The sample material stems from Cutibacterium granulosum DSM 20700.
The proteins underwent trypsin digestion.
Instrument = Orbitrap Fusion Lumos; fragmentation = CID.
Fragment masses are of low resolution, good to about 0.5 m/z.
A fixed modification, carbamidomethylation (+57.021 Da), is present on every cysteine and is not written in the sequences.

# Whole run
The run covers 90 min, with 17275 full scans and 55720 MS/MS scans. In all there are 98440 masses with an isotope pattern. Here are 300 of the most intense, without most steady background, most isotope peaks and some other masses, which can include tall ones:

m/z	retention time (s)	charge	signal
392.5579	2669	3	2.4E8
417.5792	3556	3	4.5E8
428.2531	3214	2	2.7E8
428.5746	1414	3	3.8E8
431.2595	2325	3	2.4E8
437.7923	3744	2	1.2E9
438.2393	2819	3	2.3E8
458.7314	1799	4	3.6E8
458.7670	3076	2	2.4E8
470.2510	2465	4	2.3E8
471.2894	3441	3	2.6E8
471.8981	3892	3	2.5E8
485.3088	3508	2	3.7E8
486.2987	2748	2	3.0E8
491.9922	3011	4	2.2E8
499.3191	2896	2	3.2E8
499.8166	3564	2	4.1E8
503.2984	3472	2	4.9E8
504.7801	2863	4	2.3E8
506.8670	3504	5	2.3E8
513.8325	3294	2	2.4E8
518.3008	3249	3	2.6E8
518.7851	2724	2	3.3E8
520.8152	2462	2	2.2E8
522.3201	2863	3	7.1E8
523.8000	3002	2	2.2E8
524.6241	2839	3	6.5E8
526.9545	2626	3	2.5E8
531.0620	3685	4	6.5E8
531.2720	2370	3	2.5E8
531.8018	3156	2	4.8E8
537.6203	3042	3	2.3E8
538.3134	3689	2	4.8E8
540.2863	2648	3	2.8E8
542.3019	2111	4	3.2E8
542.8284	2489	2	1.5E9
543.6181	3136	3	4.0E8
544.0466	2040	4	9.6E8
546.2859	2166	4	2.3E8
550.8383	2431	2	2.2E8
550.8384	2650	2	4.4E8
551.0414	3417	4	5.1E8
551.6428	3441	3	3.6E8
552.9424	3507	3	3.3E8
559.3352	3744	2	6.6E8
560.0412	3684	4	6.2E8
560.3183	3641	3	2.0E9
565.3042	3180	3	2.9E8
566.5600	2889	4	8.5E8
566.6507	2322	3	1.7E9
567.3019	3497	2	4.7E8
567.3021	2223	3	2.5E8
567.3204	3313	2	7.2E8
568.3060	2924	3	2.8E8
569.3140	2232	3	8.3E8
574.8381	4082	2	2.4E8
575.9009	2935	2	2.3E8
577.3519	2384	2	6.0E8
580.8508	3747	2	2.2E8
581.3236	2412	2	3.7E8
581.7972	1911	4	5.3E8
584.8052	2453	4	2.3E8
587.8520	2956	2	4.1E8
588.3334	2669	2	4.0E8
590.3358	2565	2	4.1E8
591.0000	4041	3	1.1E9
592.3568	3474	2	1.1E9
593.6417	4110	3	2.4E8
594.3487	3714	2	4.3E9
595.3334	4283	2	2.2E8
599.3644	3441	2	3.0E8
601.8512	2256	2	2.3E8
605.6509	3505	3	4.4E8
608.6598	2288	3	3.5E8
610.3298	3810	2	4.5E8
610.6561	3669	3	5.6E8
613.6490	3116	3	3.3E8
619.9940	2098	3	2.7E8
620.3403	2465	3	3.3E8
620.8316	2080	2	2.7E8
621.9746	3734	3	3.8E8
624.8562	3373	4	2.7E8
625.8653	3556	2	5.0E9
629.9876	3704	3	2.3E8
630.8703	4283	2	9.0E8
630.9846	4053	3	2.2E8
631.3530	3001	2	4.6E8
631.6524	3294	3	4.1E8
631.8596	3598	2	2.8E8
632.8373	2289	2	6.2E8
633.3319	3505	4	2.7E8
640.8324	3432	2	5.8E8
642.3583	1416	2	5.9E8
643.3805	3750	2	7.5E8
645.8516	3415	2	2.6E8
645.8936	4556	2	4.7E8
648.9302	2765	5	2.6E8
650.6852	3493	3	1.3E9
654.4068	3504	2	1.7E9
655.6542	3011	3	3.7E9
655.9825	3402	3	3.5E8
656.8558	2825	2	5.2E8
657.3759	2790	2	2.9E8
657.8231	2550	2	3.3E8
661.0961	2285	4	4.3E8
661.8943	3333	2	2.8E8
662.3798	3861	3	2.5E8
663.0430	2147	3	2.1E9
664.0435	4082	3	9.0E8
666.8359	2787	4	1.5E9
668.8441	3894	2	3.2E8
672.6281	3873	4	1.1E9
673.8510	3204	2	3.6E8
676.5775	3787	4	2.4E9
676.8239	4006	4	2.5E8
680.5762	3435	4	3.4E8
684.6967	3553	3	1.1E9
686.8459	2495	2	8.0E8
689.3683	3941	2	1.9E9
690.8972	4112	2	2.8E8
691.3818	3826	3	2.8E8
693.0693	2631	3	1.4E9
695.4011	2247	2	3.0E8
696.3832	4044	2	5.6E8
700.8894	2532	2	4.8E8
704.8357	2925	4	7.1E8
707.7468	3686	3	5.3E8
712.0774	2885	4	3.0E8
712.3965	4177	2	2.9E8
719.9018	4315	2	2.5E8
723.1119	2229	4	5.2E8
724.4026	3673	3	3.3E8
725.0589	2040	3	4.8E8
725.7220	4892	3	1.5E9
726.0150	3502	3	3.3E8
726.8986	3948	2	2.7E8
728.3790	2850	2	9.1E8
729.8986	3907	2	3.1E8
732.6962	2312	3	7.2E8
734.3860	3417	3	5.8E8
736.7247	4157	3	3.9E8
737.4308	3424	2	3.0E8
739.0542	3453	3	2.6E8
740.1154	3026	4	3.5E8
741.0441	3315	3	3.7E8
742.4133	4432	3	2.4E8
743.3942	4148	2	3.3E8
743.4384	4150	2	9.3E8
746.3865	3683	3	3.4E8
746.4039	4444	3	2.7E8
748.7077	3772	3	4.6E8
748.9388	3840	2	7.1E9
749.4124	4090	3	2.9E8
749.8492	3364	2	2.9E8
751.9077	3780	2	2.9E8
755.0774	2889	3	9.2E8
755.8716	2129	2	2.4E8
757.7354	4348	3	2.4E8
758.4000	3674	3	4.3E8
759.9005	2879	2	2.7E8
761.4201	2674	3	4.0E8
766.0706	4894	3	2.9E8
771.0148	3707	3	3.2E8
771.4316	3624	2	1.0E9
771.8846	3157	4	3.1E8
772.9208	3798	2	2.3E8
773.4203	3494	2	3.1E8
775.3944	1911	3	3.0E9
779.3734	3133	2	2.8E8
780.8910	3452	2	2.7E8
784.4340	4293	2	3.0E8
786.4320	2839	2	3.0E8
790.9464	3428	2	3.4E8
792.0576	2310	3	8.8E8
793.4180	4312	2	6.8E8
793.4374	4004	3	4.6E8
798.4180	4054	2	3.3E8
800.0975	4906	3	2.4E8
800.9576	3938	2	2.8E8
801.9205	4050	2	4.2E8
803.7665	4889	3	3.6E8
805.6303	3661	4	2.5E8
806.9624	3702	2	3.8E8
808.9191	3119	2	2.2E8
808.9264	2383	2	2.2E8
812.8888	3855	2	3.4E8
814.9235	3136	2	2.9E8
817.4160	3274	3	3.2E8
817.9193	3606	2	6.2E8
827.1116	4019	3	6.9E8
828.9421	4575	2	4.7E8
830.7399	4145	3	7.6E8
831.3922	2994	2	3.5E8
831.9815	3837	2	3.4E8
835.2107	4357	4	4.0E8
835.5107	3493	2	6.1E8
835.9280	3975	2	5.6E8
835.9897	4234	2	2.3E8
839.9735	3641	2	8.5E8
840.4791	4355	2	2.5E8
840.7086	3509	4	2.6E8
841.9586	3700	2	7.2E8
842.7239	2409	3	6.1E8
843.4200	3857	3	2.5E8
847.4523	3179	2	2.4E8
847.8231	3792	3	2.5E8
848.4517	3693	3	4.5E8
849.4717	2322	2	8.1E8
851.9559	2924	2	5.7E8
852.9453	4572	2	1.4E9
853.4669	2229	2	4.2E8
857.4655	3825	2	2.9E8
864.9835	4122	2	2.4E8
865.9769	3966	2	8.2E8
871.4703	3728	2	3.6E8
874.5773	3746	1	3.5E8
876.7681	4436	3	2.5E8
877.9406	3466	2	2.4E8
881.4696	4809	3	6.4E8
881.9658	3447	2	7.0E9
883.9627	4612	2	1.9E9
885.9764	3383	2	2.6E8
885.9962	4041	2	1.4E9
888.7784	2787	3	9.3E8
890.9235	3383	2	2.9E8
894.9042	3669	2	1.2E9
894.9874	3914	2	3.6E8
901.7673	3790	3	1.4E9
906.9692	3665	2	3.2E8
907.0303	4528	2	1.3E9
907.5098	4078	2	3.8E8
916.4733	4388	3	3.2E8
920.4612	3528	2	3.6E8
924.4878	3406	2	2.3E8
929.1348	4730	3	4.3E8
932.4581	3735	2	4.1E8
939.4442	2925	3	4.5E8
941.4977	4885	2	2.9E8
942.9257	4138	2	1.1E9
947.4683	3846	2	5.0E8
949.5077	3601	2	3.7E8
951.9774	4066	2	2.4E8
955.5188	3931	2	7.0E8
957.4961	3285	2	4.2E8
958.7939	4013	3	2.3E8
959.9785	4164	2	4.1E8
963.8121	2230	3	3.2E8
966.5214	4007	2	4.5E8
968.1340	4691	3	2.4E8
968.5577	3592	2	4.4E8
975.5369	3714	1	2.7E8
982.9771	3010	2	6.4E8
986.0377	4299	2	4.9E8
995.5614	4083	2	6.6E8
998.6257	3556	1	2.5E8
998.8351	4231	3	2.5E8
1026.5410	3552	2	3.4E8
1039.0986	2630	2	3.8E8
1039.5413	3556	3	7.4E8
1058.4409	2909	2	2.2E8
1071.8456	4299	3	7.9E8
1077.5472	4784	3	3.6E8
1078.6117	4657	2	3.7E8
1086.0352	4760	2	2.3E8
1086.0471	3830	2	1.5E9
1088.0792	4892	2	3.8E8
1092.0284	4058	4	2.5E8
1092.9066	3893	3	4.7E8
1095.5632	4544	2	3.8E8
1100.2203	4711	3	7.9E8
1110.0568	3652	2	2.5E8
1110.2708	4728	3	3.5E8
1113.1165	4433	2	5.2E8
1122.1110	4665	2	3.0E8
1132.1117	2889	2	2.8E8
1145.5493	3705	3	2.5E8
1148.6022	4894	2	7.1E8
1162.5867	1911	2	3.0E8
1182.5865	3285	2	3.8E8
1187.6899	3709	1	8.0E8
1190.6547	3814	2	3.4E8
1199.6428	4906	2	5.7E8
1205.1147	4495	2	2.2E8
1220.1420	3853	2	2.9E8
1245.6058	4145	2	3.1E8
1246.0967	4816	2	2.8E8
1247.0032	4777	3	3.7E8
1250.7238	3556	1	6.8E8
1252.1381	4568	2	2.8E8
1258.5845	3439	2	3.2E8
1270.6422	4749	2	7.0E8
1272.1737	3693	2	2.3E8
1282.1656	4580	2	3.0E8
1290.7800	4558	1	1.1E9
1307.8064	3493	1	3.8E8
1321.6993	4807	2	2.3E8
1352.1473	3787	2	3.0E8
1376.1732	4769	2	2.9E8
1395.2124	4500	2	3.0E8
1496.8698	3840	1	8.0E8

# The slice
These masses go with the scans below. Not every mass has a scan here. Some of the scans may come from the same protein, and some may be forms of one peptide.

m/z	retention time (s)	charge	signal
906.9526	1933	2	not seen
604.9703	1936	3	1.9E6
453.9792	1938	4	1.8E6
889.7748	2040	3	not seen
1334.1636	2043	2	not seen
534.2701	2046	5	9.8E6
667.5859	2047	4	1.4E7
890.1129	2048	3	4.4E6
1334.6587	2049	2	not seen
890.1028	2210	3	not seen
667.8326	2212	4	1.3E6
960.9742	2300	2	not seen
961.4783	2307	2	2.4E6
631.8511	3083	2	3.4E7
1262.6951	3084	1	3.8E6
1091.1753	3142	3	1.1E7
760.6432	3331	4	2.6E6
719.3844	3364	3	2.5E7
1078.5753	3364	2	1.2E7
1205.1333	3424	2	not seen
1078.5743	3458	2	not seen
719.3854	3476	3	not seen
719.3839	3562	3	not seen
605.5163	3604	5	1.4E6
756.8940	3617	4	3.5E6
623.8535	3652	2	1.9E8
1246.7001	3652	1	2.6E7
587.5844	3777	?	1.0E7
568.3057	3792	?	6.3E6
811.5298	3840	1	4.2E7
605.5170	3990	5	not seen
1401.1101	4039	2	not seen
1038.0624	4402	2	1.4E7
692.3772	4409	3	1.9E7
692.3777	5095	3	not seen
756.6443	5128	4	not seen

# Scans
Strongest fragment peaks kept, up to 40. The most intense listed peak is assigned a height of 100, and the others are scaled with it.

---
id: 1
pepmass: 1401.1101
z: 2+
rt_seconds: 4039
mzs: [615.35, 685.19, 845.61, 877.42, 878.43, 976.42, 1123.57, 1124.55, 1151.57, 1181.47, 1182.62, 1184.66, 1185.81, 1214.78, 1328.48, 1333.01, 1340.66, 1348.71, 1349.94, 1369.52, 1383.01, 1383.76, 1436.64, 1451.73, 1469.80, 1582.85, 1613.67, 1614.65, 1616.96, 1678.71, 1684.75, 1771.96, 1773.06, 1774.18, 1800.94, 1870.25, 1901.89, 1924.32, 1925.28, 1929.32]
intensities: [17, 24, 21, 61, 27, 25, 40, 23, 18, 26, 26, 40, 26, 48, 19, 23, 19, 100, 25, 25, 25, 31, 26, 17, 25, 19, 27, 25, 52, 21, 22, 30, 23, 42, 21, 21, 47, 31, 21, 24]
Top candidate: MGSQVVQAVTDADDMEFVGGVDDGDSR at M+1
Match probability: 55%
Lower-ranked matches: something unlisted, 45%
Source protein: 4-hydroxy-tetrahydrodipicolinate reductase (dapB, A0A9X5LVB5), if the peptide is right
Assigned peaks: 877.42 y9 | 878.43 y9+i | 976.42 y10 | 1123.57 y11 | 1124.55 y11+i | 1383.76 y13 | 1613.67 y15 | 1614.65 y15+i | 1684.75 y16

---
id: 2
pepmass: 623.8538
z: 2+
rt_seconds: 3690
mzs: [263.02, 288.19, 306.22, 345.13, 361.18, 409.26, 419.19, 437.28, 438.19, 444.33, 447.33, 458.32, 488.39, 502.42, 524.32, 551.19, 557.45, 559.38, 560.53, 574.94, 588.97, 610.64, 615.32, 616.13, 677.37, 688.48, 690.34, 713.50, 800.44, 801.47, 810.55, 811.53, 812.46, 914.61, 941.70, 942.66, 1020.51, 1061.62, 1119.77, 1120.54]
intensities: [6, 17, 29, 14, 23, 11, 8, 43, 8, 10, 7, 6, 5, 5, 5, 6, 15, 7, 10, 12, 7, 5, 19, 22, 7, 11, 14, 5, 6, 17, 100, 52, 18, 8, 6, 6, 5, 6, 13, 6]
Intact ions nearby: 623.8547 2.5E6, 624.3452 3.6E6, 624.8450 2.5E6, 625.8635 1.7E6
Top candidate: ASFMPGVLVAVR
Match probability: 99%
Source protein: 4-hydroxy-tetrahydrodipicolinate reductase (dapB, A0A9X5LVB5)
Assigned peaks: 288.19 b3-H2O | 306.22 b3 | 345.13 y3 | 409.26 a4 | 419.19 b4-H2O | 437.28 b4 | 438.19 b4+i | 444.33 y4 | 557.45 y5 | 690.34 b7 | 713.50 y7 | 810.55 y8 | 811.53 y8+i | 941.70 y9

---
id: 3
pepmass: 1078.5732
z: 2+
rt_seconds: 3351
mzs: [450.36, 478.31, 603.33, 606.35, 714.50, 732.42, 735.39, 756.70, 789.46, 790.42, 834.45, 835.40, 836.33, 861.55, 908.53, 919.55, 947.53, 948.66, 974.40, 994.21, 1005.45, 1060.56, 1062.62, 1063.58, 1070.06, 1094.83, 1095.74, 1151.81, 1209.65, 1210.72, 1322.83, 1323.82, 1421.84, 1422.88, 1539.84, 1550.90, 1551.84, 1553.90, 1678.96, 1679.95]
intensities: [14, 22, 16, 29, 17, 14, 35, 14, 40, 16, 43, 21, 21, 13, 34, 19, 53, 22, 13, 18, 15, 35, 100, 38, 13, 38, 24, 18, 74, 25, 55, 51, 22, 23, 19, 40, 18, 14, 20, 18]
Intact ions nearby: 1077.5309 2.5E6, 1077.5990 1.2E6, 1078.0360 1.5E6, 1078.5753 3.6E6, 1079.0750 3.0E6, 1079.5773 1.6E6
Top candidate: GLVAHQEVLFGSEGETLTIR
Match probability: 99%
Source protein: 4-hydroxy-tetrahydrodipicolinate reductase (dapB, A0A9X5LVB5)
Assigned peaks: 450.36 a5 | 478.31 b5 | 603.33 y5 | 606.35 b6 | 714.50 y6-H2O | 732.42 y6 | 735.39 b7 | 789.46 y7 | 790.42 y7+i | 834.45 b8 | 835.40 b8+i | 908.53 y16(2+) | 919.55 a9 | 947.53 b9 | 948.66 b9+i | 1005.45 y9 | 1062.62 y10 | 1063.58 y10+i | 1094.83 b10 | 1095.74 b10+i | 1209.65 y11 | 1210.72 y11+i | 1322.83 y12 | 1323.82 y12+i | 1421.84 y13 | 1422.88 y13+i | 1550.90 y14 | 1551.84 y14+i | 1553.90 b15 | 1678.96 y15 | 1679.95 y15+i

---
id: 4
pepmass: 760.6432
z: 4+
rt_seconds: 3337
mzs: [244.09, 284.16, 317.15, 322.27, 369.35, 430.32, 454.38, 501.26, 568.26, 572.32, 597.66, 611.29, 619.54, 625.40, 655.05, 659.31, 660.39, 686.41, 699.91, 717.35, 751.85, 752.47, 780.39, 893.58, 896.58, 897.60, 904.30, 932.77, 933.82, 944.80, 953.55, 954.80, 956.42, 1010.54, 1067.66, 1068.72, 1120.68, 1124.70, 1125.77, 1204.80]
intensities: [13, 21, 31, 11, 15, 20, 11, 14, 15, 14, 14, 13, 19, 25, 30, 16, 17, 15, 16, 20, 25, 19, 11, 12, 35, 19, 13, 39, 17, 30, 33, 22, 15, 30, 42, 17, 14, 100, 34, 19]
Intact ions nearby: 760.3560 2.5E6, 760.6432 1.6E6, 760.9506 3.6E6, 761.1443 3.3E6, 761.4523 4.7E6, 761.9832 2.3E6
Top candidate: AHLAEHPHTGAVVAPNFGIGAVLMM[Oxidation]HFAK
Match probability: 50%
Lower-ranked matches: AHLAEHPHTGAVVAPNFGIGAVLM[Oxidation]MHFAK, 40%
The peaks do not settle the modification site.
Source protein: 4-hydroxy-tetrahydrodipicolinate reductase (dapB, A0A9X5LVB5)
Assigned peaks (top candidate): 322.27 b3 | 611.29 b12(2+) | 659.31 b6 | 780.39 y6 | 893.58 y7 or b8 | 904.30 b18(2+) | 944.80 y27(3+) | 1120.68 y10

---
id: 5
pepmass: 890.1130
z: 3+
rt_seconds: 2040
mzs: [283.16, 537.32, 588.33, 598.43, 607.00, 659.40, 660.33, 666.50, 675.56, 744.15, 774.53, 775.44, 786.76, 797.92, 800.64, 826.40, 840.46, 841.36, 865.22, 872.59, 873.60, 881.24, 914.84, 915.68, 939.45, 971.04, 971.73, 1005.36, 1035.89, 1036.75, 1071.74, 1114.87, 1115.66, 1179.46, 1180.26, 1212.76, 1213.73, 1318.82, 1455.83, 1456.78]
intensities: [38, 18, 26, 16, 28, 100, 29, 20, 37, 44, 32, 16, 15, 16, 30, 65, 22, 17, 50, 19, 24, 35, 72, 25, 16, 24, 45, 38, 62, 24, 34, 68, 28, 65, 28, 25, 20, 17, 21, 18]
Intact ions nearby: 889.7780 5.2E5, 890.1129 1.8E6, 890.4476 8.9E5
Top candidate: FYESAEIVELHHPNKVDAPSGTAR at M+1
Match probability: 75%
Lower-ranked matches: FYESAEIVELHHPN[Deamidated]KVDAPSGTAR, 25%
The 1 Da shift has two readings: isotope or deamidation.
Source protein: 4-hydroxy-tetrahydrodipicolinate reductase (dapB, A0A9X5LVB5)
Assigned peaks (top candidate): 283.16 a2 | 588.33 y6 | 607.00 y12(2+) | 659.40 y7 | 660.33 y7+i | 666.50 y13-H2O(2+) | 675.56 y13(2+) | 744.15 y14(2+) | 774.53 y8 | 775.44 y8+i | 786.76 y22(3+) | 800.64 y15(2+) | 840.46 b7 | 865.22 y16(2+) | 873.60 y9 | 914.84 y17(2+) | 939.45 b8 | 971.04 y18(2+) | 1005.36 b17(2+) | 1035.89 y19(2+) | 1114.87 y21(2+) | 1115.66 y11 | 1179.46 y22(2+) | 1212.76 y12 | 1213.73 y12+i | 1318.82 b11 | 1455.83 b12 | 1456.78 b12+i

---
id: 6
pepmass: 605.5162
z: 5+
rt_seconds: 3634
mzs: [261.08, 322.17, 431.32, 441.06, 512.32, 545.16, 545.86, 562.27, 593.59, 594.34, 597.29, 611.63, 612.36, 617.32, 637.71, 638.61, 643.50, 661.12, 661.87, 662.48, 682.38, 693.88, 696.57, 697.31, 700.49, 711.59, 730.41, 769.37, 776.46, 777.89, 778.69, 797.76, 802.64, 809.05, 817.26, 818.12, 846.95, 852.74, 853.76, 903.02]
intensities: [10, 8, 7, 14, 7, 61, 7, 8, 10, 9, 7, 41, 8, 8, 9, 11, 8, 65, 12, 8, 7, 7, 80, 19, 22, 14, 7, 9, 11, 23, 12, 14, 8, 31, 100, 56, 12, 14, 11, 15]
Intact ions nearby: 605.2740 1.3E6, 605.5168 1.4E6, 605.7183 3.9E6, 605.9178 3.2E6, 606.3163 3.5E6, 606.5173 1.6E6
Top candidate: AHLAEHPHTGAVVAPNFGIGAVLMMHFAK
Match probability: 90%
Source protein: 4-hydroxy-tetrahydrodipicolinate reductase (dapB, A0A9X5LVB5)
Assigned peaks: 322.17 b3 | 545.16 y15(3+) | 611.63 b12(2+) | 661.12 b13(2+) | 696.57 b14(2+) | 817.26 y15(2+) | 852.74 y16(2+)

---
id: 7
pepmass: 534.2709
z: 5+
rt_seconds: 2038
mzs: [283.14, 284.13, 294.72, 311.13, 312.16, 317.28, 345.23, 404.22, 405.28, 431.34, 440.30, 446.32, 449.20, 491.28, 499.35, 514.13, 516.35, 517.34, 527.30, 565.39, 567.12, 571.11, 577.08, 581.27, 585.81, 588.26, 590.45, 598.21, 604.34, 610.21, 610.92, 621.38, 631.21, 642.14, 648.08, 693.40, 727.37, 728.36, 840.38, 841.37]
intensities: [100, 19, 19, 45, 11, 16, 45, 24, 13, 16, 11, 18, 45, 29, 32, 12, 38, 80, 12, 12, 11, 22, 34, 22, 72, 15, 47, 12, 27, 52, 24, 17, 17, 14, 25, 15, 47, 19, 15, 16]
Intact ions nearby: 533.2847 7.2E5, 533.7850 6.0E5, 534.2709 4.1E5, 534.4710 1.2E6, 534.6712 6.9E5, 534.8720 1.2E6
Top candidate: FYESAEIVELHHPNKVDAPSGTAR
Match probability: 90%
Source protein: 4-hydroxy-tetrahydrodipicolinate reductase (dapB, A0A9X5LVB5)
Assigned peaks: 283.14 a2 | 294.72 y6(2+) | 311.13 b2 | 404.22 y4 | 440.30 b3 | 491.28 y5 | 527.30 b4 | 577.08 y16(3+) | 588.26 y6 | 598.21 b5 | 610.21 y17(3+) | 727.37 b6 | 840.38 b7

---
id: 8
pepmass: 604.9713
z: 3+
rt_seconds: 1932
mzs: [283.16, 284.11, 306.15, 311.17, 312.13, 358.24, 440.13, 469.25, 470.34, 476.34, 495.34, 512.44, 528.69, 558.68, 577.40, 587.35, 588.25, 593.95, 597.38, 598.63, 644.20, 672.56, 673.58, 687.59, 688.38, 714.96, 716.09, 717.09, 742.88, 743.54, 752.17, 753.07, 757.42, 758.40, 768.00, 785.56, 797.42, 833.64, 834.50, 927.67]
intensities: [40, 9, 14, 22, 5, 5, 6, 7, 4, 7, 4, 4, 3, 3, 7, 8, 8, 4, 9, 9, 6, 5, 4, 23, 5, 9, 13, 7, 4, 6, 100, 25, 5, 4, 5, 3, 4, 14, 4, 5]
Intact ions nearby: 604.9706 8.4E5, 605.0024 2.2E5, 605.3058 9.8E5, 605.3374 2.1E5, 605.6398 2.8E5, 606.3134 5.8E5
Top candidate: FYESAEIVELHHPNK
Match probability: 99%
Source protein: 4-hydroxy-tetrahydrodipicolinate reductase (dapB, A0A9X5LVB5)
Assigned peaks: 283.16 a2 | 311.17 b2 | 358.24 y3 | 440.13 b3 | 495.34 y4 | 687.59 y12(2+) | 752.17 y13(2+) | 833.64 y14(2+)

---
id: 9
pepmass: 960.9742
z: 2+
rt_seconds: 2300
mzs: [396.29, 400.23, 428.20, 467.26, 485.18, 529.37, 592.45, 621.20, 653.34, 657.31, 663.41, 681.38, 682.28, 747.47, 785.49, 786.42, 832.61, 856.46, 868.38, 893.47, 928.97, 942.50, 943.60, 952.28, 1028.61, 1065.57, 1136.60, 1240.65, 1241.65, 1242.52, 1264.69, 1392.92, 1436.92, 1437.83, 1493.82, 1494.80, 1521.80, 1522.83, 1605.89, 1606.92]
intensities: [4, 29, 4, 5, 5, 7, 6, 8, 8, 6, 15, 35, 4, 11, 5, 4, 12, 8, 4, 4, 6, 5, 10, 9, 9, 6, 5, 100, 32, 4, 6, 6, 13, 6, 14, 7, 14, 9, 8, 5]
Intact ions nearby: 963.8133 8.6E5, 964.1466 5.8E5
Top candidate: ADAGLGPVPDATAQQEPGAR
Match probability: 99%
Source protein: 4-hydroxy-tetrahydrodipicolinate reductase (dapB, A0A9X5LVB5)
Assigned peaks: 400.23 y4 | 428.20 b5 | 467.26 b6-H2O | 485.18 b6 | 529.37 y5 | 653.34 a8 | 657.31 y6 | 663.41 b8-H2O | 681.38 b8 | 682.28 b8+i | 747.47 y15(2+) | 785.49 y7 | 832.61 y17(2+) | 856.46 y8 | 893.47 b10 | 952.28 p-H2O(2+) | 1028.61 y10 | 1065.57 b12 | 1136.60 b13 | 1240.65 y12 | 1241.65 y12+i | 1264.69 b14 | 1392.92 b15 | 1436.92 y14 | 1437.83 y14+i | 1493.82 y15 | 1494.80 y15+i | 1521.80 b16 | 1522.83 b16+i

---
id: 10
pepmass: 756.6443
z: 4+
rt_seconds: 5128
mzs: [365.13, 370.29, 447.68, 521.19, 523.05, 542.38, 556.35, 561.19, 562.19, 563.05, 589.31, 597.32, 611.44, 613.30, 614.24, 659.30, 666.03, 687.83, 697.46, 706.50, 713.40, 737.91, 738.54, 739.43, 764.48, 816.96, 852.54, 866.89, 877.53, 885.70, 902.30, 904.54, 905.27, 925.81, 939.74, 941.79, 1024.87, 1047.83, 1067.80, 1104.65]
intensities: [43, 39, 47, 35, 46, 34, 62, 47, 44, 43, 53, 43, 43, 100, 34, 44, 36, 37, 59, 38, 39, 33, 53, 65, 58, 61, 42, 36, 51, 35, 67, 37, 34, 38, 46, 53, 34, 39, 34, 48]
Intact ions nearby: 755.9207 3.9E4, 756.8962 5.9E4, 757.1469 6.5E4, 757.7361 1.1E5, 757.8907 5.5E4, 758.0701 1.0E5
Same neutral mass as scan 6, at another charge, but 25 min later. Shared peaks include that scan's b12(2+), y15(2+) and y16(2+).
Top candidate: AHLAEHPHTGAVVAPNFGIGAVLMMHFAK
Match probability: 90%
Source protein: 4-hydroxy-tetrahydrodipicolinate reductase (dapB, A0A9X5LVB5)
Assigned peaks: 365.13 y3 | 611.44 b12(2+) | 659.30 b6 | 764.48 y6 | 816.96 y15(2+) | 852.54 y16(2+) | 877.53 y7 | 902.30 y17(2+) | 1024.87 b21(2+) | 1047.83 y9 | 1104.65 y10

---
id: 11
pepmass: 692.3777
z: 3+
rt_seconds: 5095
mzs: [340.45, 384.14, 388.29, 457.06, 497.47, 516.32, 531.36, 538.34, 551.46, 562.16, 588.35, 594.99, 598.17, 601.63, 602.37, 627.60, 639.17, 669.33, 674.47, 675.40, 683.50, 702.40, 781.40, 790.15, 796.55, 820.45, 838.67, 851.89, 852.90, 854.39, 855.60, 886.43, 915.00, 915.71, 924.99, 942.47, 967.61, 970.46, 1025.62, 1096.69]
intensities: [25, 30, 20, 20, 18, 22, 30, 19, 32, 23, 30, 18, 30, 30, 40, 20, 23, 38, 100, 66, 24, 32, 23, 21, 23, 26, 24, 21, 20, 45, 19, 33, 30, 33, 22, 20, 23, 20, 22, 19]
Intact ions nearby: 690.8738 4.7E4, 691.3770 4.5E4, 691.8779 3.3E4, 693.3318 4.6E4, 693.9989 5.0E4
Top candidate: AVQDRPGLTIGIEDLLHLD
Match probability: 90%
Source protein: 4-hydroxy-tetrahydrodipicolinate reductase (dapB, A0A9X5LVB5)
Assigned peaks: 384.14 y3 | 497.47 y4 | 602.37 b12-H2O(2+) | 790.15 b15(2+) | 820.45 b8-NH3 | 854.39 y7 | 915.00 b17(2+) | 967.61 y8

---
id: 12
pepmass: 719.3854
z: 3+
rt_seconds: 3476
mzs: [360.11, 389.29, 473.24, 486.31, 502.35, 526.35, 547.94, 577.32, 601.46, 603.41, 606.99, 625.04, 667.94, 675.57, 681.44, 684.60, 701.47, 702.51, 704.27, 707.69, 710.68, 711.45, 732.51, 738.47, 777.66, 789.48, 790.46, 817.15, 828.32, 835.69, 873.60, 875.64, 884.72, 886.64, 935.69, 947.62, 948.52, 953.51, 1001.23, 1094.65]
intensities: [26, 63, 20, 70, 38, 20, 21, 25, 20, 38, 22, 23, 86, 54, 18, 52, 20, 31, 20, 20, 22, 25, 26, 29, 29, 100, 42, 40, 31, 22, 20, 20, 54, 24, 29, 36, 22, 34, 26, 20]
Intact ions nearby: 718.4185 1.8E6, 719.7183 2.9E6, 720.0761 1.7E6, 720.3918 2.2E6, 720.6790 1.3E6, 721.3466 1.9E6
The same neutral mass as scan 3, in a different charge state, but 2 min later. The peaks in common include scan 3's b9, b10, y5, y6 and y7.
Top candidate: GLVAHQEVLFGSEGETLTIR
Match probability: 90%
Source protein: 4-hydroxy-tetrahydrodipicolinate reductase (dapB, A0A9X5LVB5)
Assigned peaks: 389.29 y3 | 502.35 y4 | 547.94 b10(2+) | 603.41 y5 | 675.57 b13-H2O(2+) | 684.60 b13(2+) | 711.45 y13(2+) | 732.51 y6 | 777.66 b15(2+) | 789.48 y7 | 790.46 y7+i | 828.32 b16(2+) | 875.64 b17-H2O(2+) | 884.72 b17(2+) | 947.62 b9 | 948.52 b9+i | 1094.65 b10

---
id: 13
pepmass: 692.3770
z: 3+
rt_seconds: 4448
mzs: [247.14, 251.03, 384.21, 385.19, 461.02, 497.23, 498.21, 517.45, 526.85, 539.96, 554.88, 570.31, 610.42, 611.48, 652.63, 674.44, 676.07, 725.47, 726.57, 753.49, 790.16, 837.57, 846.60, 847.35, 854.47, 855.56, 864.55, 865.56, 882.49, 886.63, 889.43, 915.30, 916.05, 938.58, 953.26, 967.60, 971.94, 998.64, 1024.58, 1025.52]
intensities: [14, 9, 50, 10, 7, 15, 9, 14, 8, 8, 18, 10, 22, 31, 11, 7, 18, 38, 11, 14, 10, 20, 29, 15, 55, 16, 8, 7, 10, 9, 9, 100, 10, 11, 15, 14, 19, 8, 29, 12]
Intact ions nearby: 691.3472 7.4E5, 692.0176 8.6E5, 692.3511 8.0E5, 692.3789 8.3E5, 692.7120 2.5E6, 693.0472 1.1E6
Same precursor as scan 11, but 11 min earlier. The peaks in common include scan 11's b15(2+), b17(2+), y3, y4, y7 and y8.
Top candidate: AVQDRPGLTIGIEDLLHLD
Match probability: 99%
Source protein: 4-hydroxy-tetrahydrodipicolinate reductase (dapB, A0A9X5LVB5)
Assigned peaks: 247.14 y2 | 384.21 y3 | 385.19 y3+i | 461.02 b9-H2O(2+) | 497.23 y4 | 517.45 b10-H2O(2+) | 554.88 b11(2+) or y15(3+) | 570.31 b5 | 610.42 y5 | 611.48 b12(2+) | 676.07 b13(2+) | 725.47 y6 | 726.57 y6+i | 753.49 y14(2+) | 790.16 b15(2+) | 837.57 b8 or b16-H2O(2+) | 846.60 b16(2+) | 854.47 y7 | 855.56 y7+i | 889.43 y16(2+) | 915.30 b17(2+) | 938.58 b9 | 953.26 y17(2+) | 967.60 y8 | 971.94 b18(2+) | 1024.58 y9 | 1025.52 y9+i

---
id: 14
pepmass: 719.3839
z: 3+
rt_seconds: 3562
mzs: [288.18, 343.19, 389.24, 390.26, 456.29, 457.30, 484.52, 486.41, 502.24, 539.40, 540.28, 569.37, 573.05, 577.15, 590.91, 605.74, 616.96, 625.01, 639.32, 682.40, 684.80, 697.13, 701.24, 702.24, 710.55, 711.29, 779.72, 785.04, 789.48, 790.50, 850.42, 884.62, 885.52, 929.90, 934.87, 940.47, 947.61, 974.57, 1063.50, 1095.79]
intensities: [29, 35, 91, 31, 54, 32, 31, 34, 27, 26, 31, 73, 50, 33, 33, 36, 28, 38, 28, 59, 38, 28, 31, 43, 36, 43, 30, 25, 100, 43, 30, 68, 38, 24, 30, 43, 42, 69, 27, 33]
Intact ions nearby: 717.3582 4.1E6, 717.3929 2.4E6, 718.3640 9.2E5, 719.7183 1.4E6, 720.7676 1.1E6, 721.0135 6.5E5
The same precursor as scan 12. The peaks in common include scan 12's b9, b13(2+), b17(2+), y3, y4, y7 and y13(2+).
Top candidate: GLVAHQEVLFGSEGETLTIR
Match probability: 90%
Source protein: 4-hydroxy-tetrahydrodipicolinate reductase (dapB, A0A9X5LVB5)
Assigned peaks: 288.18 y2 | 389.24 y3 | 390.26 y3+i | 502.24 y4 | 605.74 y11(2+) | 684.80 b13(2+) | 711.29 y13(2+) | 789.48 y7 | 790.50 y7+i | 884.62 b17(2+) | 934.87 b18(2+) | 947.61 b9

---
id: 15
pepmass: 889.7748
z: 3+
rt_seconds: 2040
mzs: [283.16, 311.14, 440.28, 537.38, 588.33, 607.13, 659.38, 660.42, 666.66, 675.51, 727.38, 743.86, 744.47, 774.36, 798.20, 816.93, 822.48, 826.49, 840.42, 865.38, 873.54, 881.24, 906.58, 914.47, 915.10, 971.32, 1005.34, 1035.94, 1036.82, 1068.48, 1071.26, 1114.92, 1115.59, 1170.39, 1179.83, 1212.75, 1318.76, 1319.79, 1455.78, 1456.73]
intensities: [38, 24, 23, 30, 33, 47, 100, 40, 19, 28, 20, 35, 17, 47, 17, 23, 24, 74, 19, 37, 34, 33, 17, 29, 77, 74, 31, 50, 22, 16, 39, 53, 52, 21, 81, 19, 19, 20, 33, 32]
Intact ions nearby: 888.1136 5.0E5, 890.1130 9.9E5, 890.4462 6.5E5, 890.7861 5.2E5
Same neutral mass as scan 7, in a different charge state and at about the same time. The peaks in common include that scan's b2, b3, b6, b7 and y6.
Top candidate: FYESAEIVELHHPNKVDAPSGTAR
Match probability: 99%
Source protein: 4-hydroxy-tetrahydrodipicolinate reductase (dapB, A0A9X5LVB5)
Assigned peaks: 283.16 a2 | 311.14 b2 | 440.28 b3 | 588.33 y6 | 607.13 y12(2+) | 659.38 y7 | 660.42 y7+i | 675.51 y13(2+) | 727.38 b6 | 743.86 y14(2+) | 774.36 y8 | 840.42 b7 | 865.38 y16(2+) | 873.54 y9 | 914.47 y17(2+) | 971.32 y18(2+) | 1005.34 b17(2+) | 1035.94 y19(2+) | 1068.48 b9 | 1071.26 y20(2+) | 1114.92 y21(2+) | 1115.59 y11 | 1170.39 y22-H2O(2+) | 1212.75 y12 | 1318.76 b11 | 1319.79 b11+i | 1455.78 b12 | 1456.73 b12+i

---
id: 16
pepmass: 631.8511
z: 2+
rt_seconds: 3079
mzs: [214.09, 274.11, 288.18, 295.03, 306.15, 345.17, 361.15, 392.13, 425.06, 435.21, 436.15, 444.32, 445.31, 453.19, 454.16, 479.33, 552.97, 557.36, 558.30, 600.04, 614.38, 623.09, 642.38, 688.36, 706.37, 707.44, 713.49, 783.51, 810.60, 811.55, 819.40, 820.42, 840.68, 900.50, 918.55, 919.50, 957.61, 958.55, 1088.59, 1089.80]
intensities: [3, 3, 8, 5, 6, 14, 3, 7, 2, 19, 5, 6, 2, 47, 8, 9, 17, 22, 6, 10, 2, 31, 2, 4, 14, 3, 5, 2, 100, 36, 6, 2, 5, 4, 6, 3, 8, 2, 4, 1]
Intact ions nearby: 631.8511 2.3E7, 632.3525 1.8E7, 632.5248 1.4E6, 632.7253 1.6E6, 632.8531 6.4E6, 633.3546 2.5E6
Against scan 2, this peptide measures about 15.99 Da heavier. Shared peaks include that scan's b3, y3, y4, y5, y7 and y8. Shifted by that mass: scan 2's b4 to 453.19, b7 to 706.37, y9 to 957.61.
Top candidate: ASFM[Oxidation]PGVLVAVR
Match probability: 99%
Source protein: 4-hydroxy-tetrahydrodipicolinate reductase (dapB, A0A9X5LVB5)
Assigned peaks: 274.11 y2 | 288.18 b3-H2O | 306.15 b3 | 345.17 y3 | 435.21 b4-H2O | 444.32 y4 | 445.31 y4+i | 453.19 b4 | 454.16 b4+i | 479.33 y9(2+) | 552.97 y10(2+) | 557.36 y5 | 558.30 y5+i | 623.09 p-H2O(2+) | 688.36 b7-H2O | 706.37 b7 | 707.44 b7+i | 713.49 y7 | 810.60 y8 | 811.55 y8+i | 819.40 b8 | 820.42 b8+i | 900.50 b9-H2O | 918.55 b9 | 919.50 b9+i | 957.61 y9 | 958.55 y9+i | 1088.59 b11

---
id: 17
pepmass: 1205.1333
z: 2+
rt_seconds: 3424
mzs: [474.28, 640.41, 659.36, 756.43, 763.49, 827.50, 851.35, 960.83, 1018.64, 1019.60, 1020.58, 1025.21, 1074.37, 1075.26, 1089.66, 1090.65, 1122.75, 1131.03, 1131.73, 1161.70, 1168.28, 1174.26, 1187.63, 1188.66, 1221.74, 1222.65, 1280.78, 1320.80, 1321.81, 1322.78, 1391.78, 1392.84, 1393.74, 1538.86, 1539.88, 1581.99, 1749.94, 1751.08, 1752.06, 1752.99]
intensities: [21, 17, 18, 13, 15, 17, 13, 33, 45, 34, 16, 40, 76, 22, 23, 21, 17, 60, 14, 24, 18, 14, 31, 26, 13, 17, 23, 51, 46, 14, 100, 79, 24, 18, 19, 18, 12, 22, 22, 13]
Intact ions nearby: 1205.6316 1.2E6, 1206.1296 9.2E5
Top candidate: AHLAEHPHTGAVVAPNFGIGAVLM
Match probability: 90%
Source protein: 4-hydroxy-tetrahydrodipicolinate reductase (dapB, A0A9X5LVB5)
Assigned peaks: 659.36 b6 | 756.43 b7 | 827.50 y17(2+) | 960.83 b19(2+) | 1018.64 y10 | 1019.60 y10+i | 1074.37 b22(2+) | 1089.66 y11 | 1122.75 b11 | 1131.03 b23(2+) | 1221.74 b12 | 1320.80 b13 | 1321.81 b13+i | 1391.78 b14 | 1392.84 b14+i | 1749.94 b17 | 1751.08 y18 | 1752.06 y18+i

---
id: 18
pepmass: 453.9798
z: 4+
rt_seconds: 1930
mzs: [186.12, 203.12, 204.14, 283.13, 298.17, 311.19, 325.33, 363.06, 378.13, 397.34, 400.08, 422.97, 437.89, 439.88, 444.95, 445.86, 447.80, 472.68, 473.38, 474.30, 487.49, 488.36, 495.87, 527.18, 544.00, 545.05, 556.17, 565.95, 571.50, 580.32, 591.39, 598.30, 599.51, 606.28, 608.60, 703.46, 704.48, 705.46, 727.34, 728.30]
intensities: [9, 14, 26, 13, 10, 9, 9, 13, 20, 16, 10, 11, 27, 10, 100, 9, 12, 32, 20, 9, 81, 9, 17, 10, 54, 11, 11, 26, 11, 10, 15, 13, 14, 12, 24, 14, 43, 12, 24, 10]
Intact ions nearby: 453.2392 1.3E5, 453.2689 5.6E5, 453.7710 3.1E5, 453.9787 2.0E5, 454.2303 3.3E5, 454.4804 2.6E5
Compared with scan 15, this peptide measures about 854.41 Da lighter. Recurring here: that scan's b2 and b6. Shifted by that mass, divided by the ion's charge: scan 15's y16(2+) to 437.89 (y7(2+) here), y17(2+) to 487.49 (y8(2+) here), y18(2+) to 544.00 (y9(2+) here), y19(2+) to 608.60 (y10(2+) here).
Top candidate: FYESAEIVELHHPNK
Match probability: 99%
Source protein: 4-hydroxy-tetrahydrodipicolinate reductase (dapB, A0A9X5LVB5)
Assigned peaks: 283.13 a2 | 311.19 b2 | 437.89 y7(2+) | 487.49 y8(2+) | 527.18 b4 | 544.00 y9(2+) | 580.32 b5-H2O | 591.39 b10(2+) | 598.30 b5 | 608.60 y10(2+) | 727.34 b6

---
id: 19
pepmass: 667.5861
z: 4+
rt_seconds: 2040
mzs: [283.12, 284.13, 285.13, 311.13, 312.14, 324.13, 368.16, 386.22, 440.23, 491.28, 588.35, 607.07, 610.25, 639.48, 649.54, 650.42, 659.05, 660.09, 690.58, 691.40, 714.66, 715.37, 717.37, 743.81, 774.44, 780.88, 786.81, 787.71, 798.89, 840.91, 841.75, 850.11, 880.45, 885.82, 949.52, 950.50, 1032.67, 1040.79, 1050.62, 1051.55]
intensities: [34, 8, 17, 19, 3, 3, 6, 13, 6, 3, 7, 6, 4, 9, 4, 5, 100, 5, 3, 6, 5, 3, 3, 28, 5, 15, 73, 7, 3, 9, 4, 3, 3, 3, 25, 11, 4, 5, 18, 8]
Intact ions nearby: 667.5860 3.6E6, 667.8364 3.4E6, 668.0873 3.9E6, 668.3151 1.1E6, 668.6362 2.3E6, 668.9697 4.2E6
The same neutral mass as scan 7, at another charge and at about the same time. Recurring here: that scan's b2, b3, y5 and y6.
Top candidate: FYESAEIVELHHPNKVDAPSGTAR
Match probability: 99%
Source protein: 4-hydroxy-tetrahydrodipicolinate reductase (dapB, A0A9X5LVB5)
Assigned peaks: 283.12 a2 | 311.13 b2 | 386.22 y4-H2O | 440.23 b3 | 491.28 y5 | 588.35 y6 | 607.07 y12(2+) | 743.81 y14(2+) or y21(3+) | 774.44 y8 | 786.81 y22(3+) | 840.91 y23(3+) | 1040.79 b18(2+) | 1050.62 b9-H2O | 1051.55 b9-H2O+i

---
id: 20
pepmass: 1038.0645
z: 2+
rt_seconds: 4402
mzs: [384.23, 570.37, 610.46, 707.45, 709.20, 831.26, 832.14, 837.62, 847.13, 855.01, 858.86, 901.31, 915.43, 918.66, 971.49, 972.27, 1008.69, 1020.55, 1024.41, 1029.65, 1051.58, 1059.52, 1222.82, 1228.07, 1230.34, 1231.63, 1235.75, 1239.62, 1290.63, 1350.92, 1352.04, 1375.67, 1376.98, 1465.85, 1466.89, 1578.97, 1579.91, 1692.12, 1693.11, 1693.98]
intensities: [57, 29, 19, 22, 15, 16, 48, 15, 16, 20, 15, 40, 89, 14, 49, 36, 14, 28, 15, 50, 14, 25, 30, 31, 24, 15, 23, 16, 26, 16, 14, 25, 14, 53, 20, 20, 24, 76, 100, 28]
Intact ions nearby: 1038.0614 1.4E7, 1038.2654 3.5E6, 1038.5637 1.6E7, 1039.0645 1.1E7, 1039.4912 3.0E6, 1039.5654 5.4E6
The same neutral mass as scan 13, in a different charge state. Shared peaks include that scan's b5, b18(2+), y3 and y5.
Top candidate: AVQDRPGLTIGIEDLLHLD
Match probability: 99%
Source protein: 4-hydroxy-tetrahydrodipicolinate reductase (dapB, A0A9X5LVB5)
Assigned peaks: 384.23 y3 | 570.37 b5 | 610.46 y5 | 707.45 b7-NH3 or y6-H2O | 837.62 b8 | 971.49 b18(2+) | 1051.58 b10 | 1350.92 b13 | 1352.04 b13+i | 1465.85 b14 | 1466.89 b14+i | 1578.97 b15 | 1579.91 b15+i | 1692.12 b16

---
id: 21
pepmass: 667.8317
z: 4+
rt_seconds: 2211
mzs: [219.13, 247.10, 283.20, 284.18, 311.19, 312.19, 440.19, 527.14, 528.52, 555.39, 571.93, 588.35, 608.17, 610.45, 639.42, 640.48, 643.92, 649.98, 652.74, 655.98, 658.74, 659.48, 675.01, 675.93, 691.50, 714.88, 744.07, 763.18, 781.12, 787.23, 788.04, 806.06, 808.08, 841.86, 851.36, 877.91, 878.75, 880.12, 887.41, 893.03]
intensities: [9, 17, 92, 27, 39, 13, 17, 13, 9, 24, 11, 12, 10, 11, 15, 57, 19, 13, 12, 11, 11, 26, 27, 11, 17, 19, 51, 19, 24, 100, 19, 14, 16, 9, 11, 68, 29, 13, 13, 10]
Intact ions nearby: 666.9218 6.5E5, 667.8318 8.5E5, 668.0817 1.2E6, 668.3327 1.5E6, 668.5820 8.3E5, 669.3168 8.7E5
Against scan 7, this peptide measures about 0.98 Da heavier. Shared peaks include that scan's b2, b3, b4, y6 and y17(3+).
Top candidate: FYESAEIVELHHPN[Deamidated]KVDAPSGTAR
Match probability: 65%
Lower-ranked matches: something unlisted, 35%
Source protein: 4-hydroxy-tetrahydrodipicolinate reductase (dapB, A0A9X5LVB5), if the peptide is right
Assigned peaks: 283.20 a2 | 311.19 b2 | 440.19 b3 | 527.14 b4 | 588.35 y6 | 610.45 y17(3+) | 659.48 y7 | 714.88 y20(3+) | 744.07 y21(3+) or y14(2+)

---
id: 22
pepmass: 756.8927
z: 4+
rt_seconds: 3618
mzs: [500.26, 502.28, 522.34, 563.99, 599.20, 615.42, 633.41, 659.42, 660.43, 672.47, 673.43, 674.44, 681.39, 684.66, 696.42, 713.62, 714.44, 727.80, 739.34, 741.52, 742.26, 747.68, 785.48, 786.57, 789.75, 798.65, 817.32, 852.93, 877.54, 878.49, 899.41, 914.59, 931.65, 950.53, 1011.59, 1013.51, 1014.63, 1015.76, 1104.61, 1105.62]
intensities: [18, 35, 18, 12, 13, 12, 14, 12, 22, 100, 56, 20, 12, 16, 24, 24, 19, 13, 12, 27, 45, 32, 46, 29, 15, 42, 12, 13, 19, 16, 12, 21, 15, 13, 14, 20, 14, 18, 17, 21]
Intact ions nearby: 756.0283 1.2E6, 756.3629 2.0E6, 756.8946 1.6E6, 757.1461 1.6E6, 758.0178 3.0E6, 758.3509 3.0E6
Against scan 10, the neutral mass is about 0.99 Da heavier. Shared peaks include scan 10's b6, y7, y10, y15(2+) and y16(2+).
Top candidate: AHLAEHPHTGAVVAPN[Deamidated]FGIGAVLMMHFAK
Match probability: 60%
Lower-ranked matches: AHLAEHPHTGAVVAPNFGIGAVLMMHFAK at M+1, 15%; something unlisted, 25%
The 1 Da shift has two readings: isotope or deamidation.
Source protein: 4-hydroxy-tetrahydrodipicolinate reductase (dapB, A0A9X5LVB5), if the peptide is right
Assigned peaks (top candidate): 502.28 y4 | 522.34 b5 | 615.42 y5-H2O | 633.41 y5 | 659.42 b6 | 696.42 b14(2+) | 789.75 y23(3+) | 817.32 y15(2+) | 852.93 y16(2+) | 877.54 y7 | 1104.61 y10

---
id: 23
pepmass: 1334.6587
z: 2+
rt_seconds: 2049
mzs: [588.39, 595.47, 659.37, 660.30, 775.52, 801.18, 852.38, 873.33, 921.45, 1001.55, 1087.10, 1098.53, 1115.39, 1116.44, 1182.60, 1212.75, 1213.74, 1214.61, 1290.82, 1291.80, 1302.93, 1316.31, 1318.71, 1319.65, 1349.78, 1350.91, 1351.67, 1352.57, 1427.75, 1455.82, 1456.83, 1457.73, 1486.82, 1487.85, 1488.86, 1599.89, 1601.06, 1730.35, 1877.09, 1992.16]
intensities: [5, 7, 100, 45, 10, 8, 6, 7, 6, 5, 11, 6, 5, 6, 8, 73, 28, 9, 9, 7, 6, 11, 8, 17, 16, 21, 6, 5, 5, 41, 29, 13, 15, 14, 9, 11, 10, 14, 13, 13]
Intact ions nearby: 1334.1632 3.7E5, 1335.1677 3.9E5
Top candidate: FYESAEIVELHHPN[Deamidated]KVDAPSGTAR
Match probability: 25%
Lower-ranked matches: FYESAEIVELHHPNKVDAPSGTAR at M+1, 5%; something unlisted, 70%
The 1 Da shift has two readings: isotope or deamidation.
Source protein: 4-hydroxy-tetrahydrodipicolinate reductase (dapB, A0A9X5LVB5), if the peptide is right
Assigned peaks (top candidate): 588.39 y6 | 659.37 y7 | 660.30 y7+i | 801.18 y15(2+) | 873.33 y9 | 921.45 b8-H2O | 1001.55 y10 | 1098.53 y11-H2O | 1115.39 y21(2+) | 1116.44 y11 | 1290.82 a11 | 1318.71 b11 | 1350.91 y13 | 1427.75 a12 | 1455.82 b12 | 1456.83 b12+i | 1877.09 b16-H2O | 1992.16 b17-H2O

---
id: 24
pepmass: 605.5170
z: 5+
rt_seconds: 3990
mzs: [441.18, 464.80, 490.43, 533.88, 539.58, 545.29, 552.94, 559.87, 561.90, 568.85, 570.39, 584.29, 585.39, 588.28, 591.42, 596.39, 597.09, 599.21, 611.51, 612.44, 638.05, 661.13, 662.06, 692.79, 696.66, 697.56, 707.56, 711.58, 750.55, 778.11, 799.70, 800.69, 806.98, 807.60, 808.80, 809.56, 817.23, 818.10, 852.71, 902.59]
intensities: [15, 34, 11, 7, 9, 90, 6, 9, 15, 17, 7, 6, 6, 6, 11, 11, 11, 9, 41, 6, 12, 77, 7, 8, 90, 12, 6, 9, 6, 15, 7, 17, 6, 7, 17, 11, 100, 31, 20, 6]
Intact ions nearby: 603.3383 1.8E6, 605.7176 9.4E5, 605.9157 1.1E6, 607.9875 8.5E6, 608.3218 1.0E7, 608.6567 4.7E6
The same neutral mass as scan 10, in a different charge state, but 19 min earlier. Shared peaks include scan 10's b12(2+), y15(2+) and y16(2+).
Top candidate: AHLAEHPHTGAVVAPNFGIGAVLMMHFAK
Match probability: 90%
Source protein: 4-hydroxy-tetrahydrodipicolinate reductase (dapB, A0A9X5LVB5)
Assigned peaks: 464.80 b14(3+) | 545.29 y15(3+) | 561.90 b11(2+) | 568.85 y16(3+) | 611.51 b12(2+) | 638.05 y12(2+) | 661.13 b13(2+) | 696.66 b14(2+) | 817.23 y15(2+) | 852.71 y16(2+)

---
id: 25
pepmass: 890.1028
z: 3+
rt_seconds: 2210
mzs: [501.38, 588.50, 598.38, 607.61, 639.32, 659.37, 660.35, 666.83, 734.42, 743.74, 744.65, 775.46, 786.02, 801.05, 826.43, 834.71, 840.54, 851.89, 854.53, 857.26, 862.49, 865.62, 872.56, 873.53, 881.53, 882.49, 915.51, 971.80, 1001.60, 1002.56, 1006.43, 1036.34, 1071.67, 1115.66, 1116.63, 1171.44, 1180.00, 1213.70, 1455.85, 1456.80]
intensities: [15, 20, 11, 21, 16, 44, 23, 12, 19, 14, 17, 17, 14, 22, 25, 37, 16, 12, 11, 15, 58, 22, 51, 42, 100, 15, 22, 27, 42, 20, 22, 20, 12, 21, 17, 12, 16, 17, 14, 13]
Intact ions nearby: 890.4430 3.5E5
Relative to scan 15, the neutral mass is about 0.98 Da heavier. The peaks in common include scan 15's y6, y7, y9, y12(2+), y16(2+), y18(2+), y19(2+) and y20(2+).
Top candidate: FYESAEIVELHHPN[Deamidated]KVDAPSGTAR
Match probability: 90%
Source protein: 4-hydroxy-tetrahydrodipicolinate reductase (dapB, A0A9X5LVB5)
Assigned peaks: 501.38 y10(2+) | 588.50 y6 | 598.38 b5 or y12-H2O(2+) | 607.61 y12(2+) | 659.37 y7 | 660.35 y7+i | 744.65 y14(2+) | 801.05 y15(2+) | 834.71 b14(2+) | 840.54 b7 | 865.62 y16(2+) | 873.53 y9 | 971.80 y18(2+) | 1001.60 y10 | 1002.56 y10+i | 1036.34 y19(2+) | 1071.67 y20(2+) | 1116.63 y11 | 1180.00 y22(2+) | 1213.70 y12 | 1455.85 b12 | 1456.80 b12+i

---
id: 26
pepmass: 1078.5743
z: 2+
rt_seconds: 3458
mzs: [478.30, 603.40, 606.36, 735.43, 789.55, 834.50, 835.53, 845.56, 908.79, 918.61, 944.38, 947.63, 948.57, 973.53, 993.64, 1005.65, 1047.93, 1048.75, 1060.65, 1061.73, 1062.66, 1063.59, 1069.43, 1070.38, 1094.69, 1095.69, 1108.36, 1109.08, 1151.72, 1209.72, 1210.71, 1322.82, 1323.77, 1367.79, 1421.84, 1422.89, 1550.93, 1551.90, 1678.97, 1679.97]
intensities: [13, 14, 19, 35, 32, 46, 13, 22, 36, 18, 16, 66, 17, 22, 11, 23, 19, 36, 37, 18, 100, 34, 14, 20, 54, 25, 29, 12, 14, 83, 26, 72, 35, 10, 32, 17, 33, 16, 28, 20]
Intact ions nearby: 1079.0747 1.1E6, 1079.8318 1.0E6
Same neutral mass as scan 12, at another charge and at about the same time. The peaks in common include that scan's b9, b10, y5 and y7.
Top candidate: GLVAHQEVLFGSEGETLTIR
Match probability: 99%
Source protein: 4-hydroxy-tetrahydrodipicolinate reductase (dapB, A0A9X5LVB5)
Assigned peaks: 478.30 b5 | 603.40 y5 | 606.36 b6 | 735.43 b7 | 789.55 y7 | 834.50 b8 | 835.53 b8+i | 908.79 y16(2+) | 918.61 y8 | 944.38 y17(2+) | 947.63 b9 | 948.57 b9+i | 993.64 y18(2+) | 1005.65 y9 | 1062.66 y10 | 1063.59 y10+i | 1069.43 p-H2O(2+) | 1094.69 b10 | 1095.69 b10+i | 1151.72 b11 | 1209.72 y11 | 1210.71 y11+i | 1322.82 y12 | 1323.77 y12+i | 1367.79 b13 | 1421.84 y13 | 1422.89 y13+i | 1550.93 y14 | 1551.90 y14+i | 1678.97 y15 | 1679.97 y15+i

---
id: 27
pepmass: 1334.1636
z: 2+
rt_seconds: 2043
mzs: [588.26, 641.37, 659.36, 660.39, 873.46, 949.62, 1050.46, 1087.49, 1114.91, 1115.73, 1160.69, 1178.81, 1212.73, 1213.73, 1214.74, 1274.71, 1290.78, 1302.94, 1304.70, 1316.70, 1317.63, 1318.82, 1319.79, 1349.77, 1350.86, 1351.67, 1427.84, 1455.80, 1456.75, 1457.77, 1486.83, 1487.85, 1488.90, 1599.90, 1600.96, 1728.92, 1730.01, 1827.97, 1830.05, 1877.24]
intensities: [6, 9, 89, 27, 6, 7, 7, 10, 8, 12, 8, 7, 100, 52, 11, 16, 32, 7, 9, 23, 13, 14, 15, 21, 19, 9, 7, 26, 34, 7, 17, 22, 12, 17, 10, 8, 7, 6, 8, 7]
The same neutral mass as scan 15, in a different charge state and at about the same time. Shared peaks include scan 15's b11, b12, y6, y7, y9, y11, y12 and y21(2+).
Top candidate: FYESAEIVELHHPNKVDAPSGTAR
Match probability: 99%
Source protein: 4-hydroxy-tetrahydrodipicolinate reductase (dapB, A0A9X5LVB5)
Assigned peaks: 588.26 y6 | 641.37 y7-H2O | 659.36 y7 | 660.39 y7+i | 873.46 y9 | 1050.46 b9-H2O | 1114.91 y21(2+) | 1115.73 y11 | 1212.73 y12 | 1213.73 y12+i | 1290.78 a11 | 1318.82 b11 | 1349.77 y13 | 1350.86 y13+i | 1427.84 a12 | 1455.80 b12 | 1486.83 y14 | 1599.90 y15 | 1600.96 y15+i | 1728.92 y16 | 1730.01 y16+i | 1827.97 y17

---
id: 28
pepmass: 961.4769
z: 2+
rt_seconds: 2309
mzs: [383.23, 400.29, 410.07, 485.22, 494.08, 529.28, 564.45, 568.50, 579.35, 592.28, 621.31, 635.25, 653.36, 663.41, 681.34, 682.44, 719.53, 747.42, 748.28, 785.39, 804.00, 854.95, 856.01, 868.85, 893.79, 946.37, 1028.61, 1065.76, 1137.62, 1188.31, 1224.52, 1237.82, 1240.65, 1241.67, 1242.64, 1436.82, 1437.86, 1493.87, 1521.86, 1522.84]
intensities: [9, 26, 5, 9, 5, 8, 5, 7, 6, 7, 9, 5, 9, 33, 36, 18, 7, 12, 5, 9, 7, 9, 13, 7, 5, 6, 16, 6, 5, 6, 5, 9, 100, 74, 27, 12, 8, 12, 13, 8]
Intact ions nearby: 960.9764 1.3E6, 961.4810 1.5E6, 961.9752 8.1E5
Top candidate: ADAGLGPVPDATAQQEPGAR at M+1
Match probability: 90%
Source protein: 4-hydroxy-tetrahydrodipicolinate reductase (dapB, A0A9X5LVB5)
Assigned peaks: 383.23 y4-NH3 | 400.29 y4 | 410.07 b5-H2O | 485.22 b6 | 529.28 y5 | 564.45 b7-H2O | 653.36 a8 | 663.41 b8-H2O | 681.34 b8 | 682.44 b8+i | 747.42 y15(2+) | 785.39 y7 | 804.00 y16(2+) | 946.37 b11-H2O | 1028.61 y10 | 1065.76 b12 | 1240.65 y12 | 1241.67 y12+i | 1436.82 y14 | 1437.86 y14+i | 1493.87 y15 | 1521.86 b16 | 1522.84 b16+i

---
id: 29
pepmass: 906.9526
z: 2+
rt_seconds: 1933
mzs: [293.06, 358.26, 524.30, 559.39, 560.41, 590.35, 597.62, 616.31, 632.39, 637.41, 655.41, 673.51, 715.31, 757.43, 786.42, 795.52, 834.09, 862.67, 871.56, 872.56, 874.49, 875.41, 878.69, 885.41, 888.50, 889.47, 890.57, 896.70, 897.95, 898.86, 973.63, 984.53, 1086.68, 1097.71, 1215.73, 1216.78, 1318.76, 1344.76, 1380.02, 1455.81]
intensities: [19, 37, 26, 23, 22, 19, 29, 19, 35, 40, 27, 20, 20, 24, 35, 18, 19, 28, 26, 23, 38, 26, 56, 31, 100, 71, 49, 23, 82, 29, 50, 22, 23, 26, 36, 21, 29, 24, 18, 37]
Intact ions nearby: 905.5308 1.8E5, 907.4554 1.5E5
Compared with scan 15, the neutral mass is about 854.41 Da lighter. Shared peaks include that scan's b11 and b12. Shifted by that mass: that scan's y12 to 358.26 (y3 here).
Top candidate: FYESAEIVELHHPNK
Match probability: 99%
Source protein: 4-hydroxy-tetrahydrodipicolinate reductase (dapB, A0A9X5LVB5)
Assigned peaks: 293.06 b2-H2O | 358.26 y3 | 632.39 y5 | 874.49 y7 | 875.41 y7+i | 897.95 p-H2O(2+) | 973.63 y8 | 1086.68 y9 | 1215.73 y10 | 1216.78 y10+i | 1318.76 b11 | 1455.81 b12

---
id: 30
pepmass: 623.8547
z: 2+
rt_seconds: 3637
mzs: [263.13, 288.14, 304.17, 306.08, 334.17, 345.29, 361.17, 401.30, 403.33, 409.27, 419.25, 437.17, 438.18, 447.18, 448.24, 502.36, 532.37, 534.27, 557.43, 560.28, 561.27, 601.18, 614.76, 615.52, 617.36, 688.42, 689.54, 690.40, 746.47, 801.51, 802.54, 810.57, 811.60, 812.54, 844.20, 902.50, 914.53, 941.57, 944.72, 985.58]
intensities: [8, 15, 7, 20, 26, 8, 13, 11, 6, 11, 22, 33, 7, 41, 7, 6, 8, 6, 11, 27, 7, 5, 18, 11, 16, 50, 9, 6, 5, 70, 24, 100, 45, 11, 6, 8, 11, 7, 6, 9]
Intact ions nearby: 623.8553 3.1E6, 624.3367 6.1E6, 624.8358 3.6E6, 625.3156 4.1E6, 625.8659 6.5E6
The same precursor as scan 2. The peaks in common include that scan's b3, b4, b7, y3, y5, y8 and y9.
Top candidate: ASFMPGVLVAVR
Match probability: 90%
Source protein: 4-hydroxy-tetrahydrodipicolinate reductase (dapB, A0A9X5LVB5)
Assigned peaks: 288.14 b3-H2O | 306.08 b3 | 345.29 y3 | 409.27 a4 | 419.25 b4-H2O | 437.17 b4 | 438.18 b4+i | 534.27 b5 | 557.43 y5 | 614.76 p-H2O(2+) | 690.40 b7 | 810.57 y8 | 811.60 y8+i | 902.50 b9 | 941.57 y9

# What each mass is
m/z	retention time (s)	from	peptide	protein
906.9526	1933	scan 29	FYESAEIVELHHPNK	dapB
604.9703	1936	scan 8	FYESAEIVELHHPNK	dapB
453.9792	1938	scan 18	FYESAEIVELHHPNK	dapB
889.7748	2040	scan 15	FYESAEIVELHHPNKVDAPSGTAR	dapB
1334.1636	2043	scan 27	FYESAEIVELHHPNKVDAPSGTAR	dapB
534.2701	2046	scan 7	FYESAEIVELHHPNKVDAPSGTAR	dapB
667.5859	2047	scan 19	FYESAEIVELHHPNKVDAPSGTAR	dapB
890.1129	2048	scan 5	FYESAEIVELHHPNKVDAPSGTAR at M+1 (uncertain)	dapB
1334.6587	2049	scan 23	FYESAEIVELHHPN[Deamidated]KVDAPSGTAR (only a guess)	dapB, if the peptide is right
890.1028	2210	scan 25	FYESAEIVELHHPN[Deamidated]KVDAPSGTAR	dapB
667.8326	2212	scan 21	FYESAEIVELHHPN[Deamidated]KVDAPSGTAR (uncertain)	dapB, if the peptide is right
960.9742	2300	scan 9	ADAGLGPVPDATAQQEPGAR	dapB
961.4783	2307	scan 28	ADAGLGPVPDATAQQEPGAR at M+1	dapB
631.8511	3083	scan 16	ASFM[Oxidation]PGVLVAVR	dapB
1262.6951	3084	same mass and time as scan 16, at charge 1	ASFM[Oxidation]PGVLVAVR	dapB
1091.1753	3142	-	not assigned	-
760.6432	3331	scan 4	AHLAEHPHTGAVVAPNFGIGAVLMM[Oxidation]HFAK (site uncertain)	dapB
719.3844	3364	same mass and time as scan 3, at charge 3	GLVAHQEVLFGSEGETLTIR	dapB
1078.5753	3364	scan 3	GLVAHQEVLFGSEGETLTIR	dapB
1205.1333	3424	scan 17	AHLAEHPHTGAVVAPNFGIGAVLM	dapB
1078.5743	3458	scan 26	GLVAHQEVLFGSEGETLTIR	dapB
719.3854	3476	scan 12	GLVAHQEVLFGSEGETLTIR	dapB
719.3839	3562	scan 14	GLVAHQEVLFGSEGETLTIR	dapB
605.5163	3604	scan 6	AHLAEHPHTGAVVAPNFGIGAVLMMHFAK	dapB
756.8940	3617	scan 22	AHLAEHPHTGAVVAPN[Deamidated]FGIGAVLMMHFAK (uncertain)	dapB, if the peptide is right
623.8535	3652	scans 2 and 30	ASFMPGVLVAVR	dapB
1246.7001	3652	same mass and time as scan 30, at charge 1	ASFMPGVLVAVR	dapB
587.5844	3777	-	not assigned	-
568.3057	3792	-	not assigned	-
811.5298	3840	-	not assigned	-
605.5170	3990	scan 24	AHLAEHPHTGAVVAPNFGIGAVLMMHFAK	dapB
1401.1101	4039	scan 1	MGSQVVQAVTDADDMEFVGGVDDGDSR at M+1 (uncertain)	dapB, if the peptide is right
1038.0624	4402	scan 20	AVQDRPGLTIGIEDLLHLD	dapB
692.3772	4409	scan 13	AVQDRPGLTIGIEDLLHLD	dapB
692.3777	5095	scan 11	AVQDRPGLTIGIEDLLHLD	dapB
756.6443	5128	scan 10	AHLAEHPHTGAVVAPNFGIGAVLMMHFAK	dapB

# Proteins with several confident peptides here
- Scans 2, 3, 4, 5, 6, 7, 8, 9, 10, 11, 12, 13, 14, 15, 16, 17, 18, 19, 20, 24, 25, 26, 27, 28, 29 and 30: 8 peptides of 4-hydroxy-tetrahydrodipicolinate reductase (dapB, A0A9X5LVB5). These scans cover residues 88-116, 121-144, 155-174, 190-209 and 216-246 of its 246 residues. Scans 1, 21, 22 and 23 may belong here too.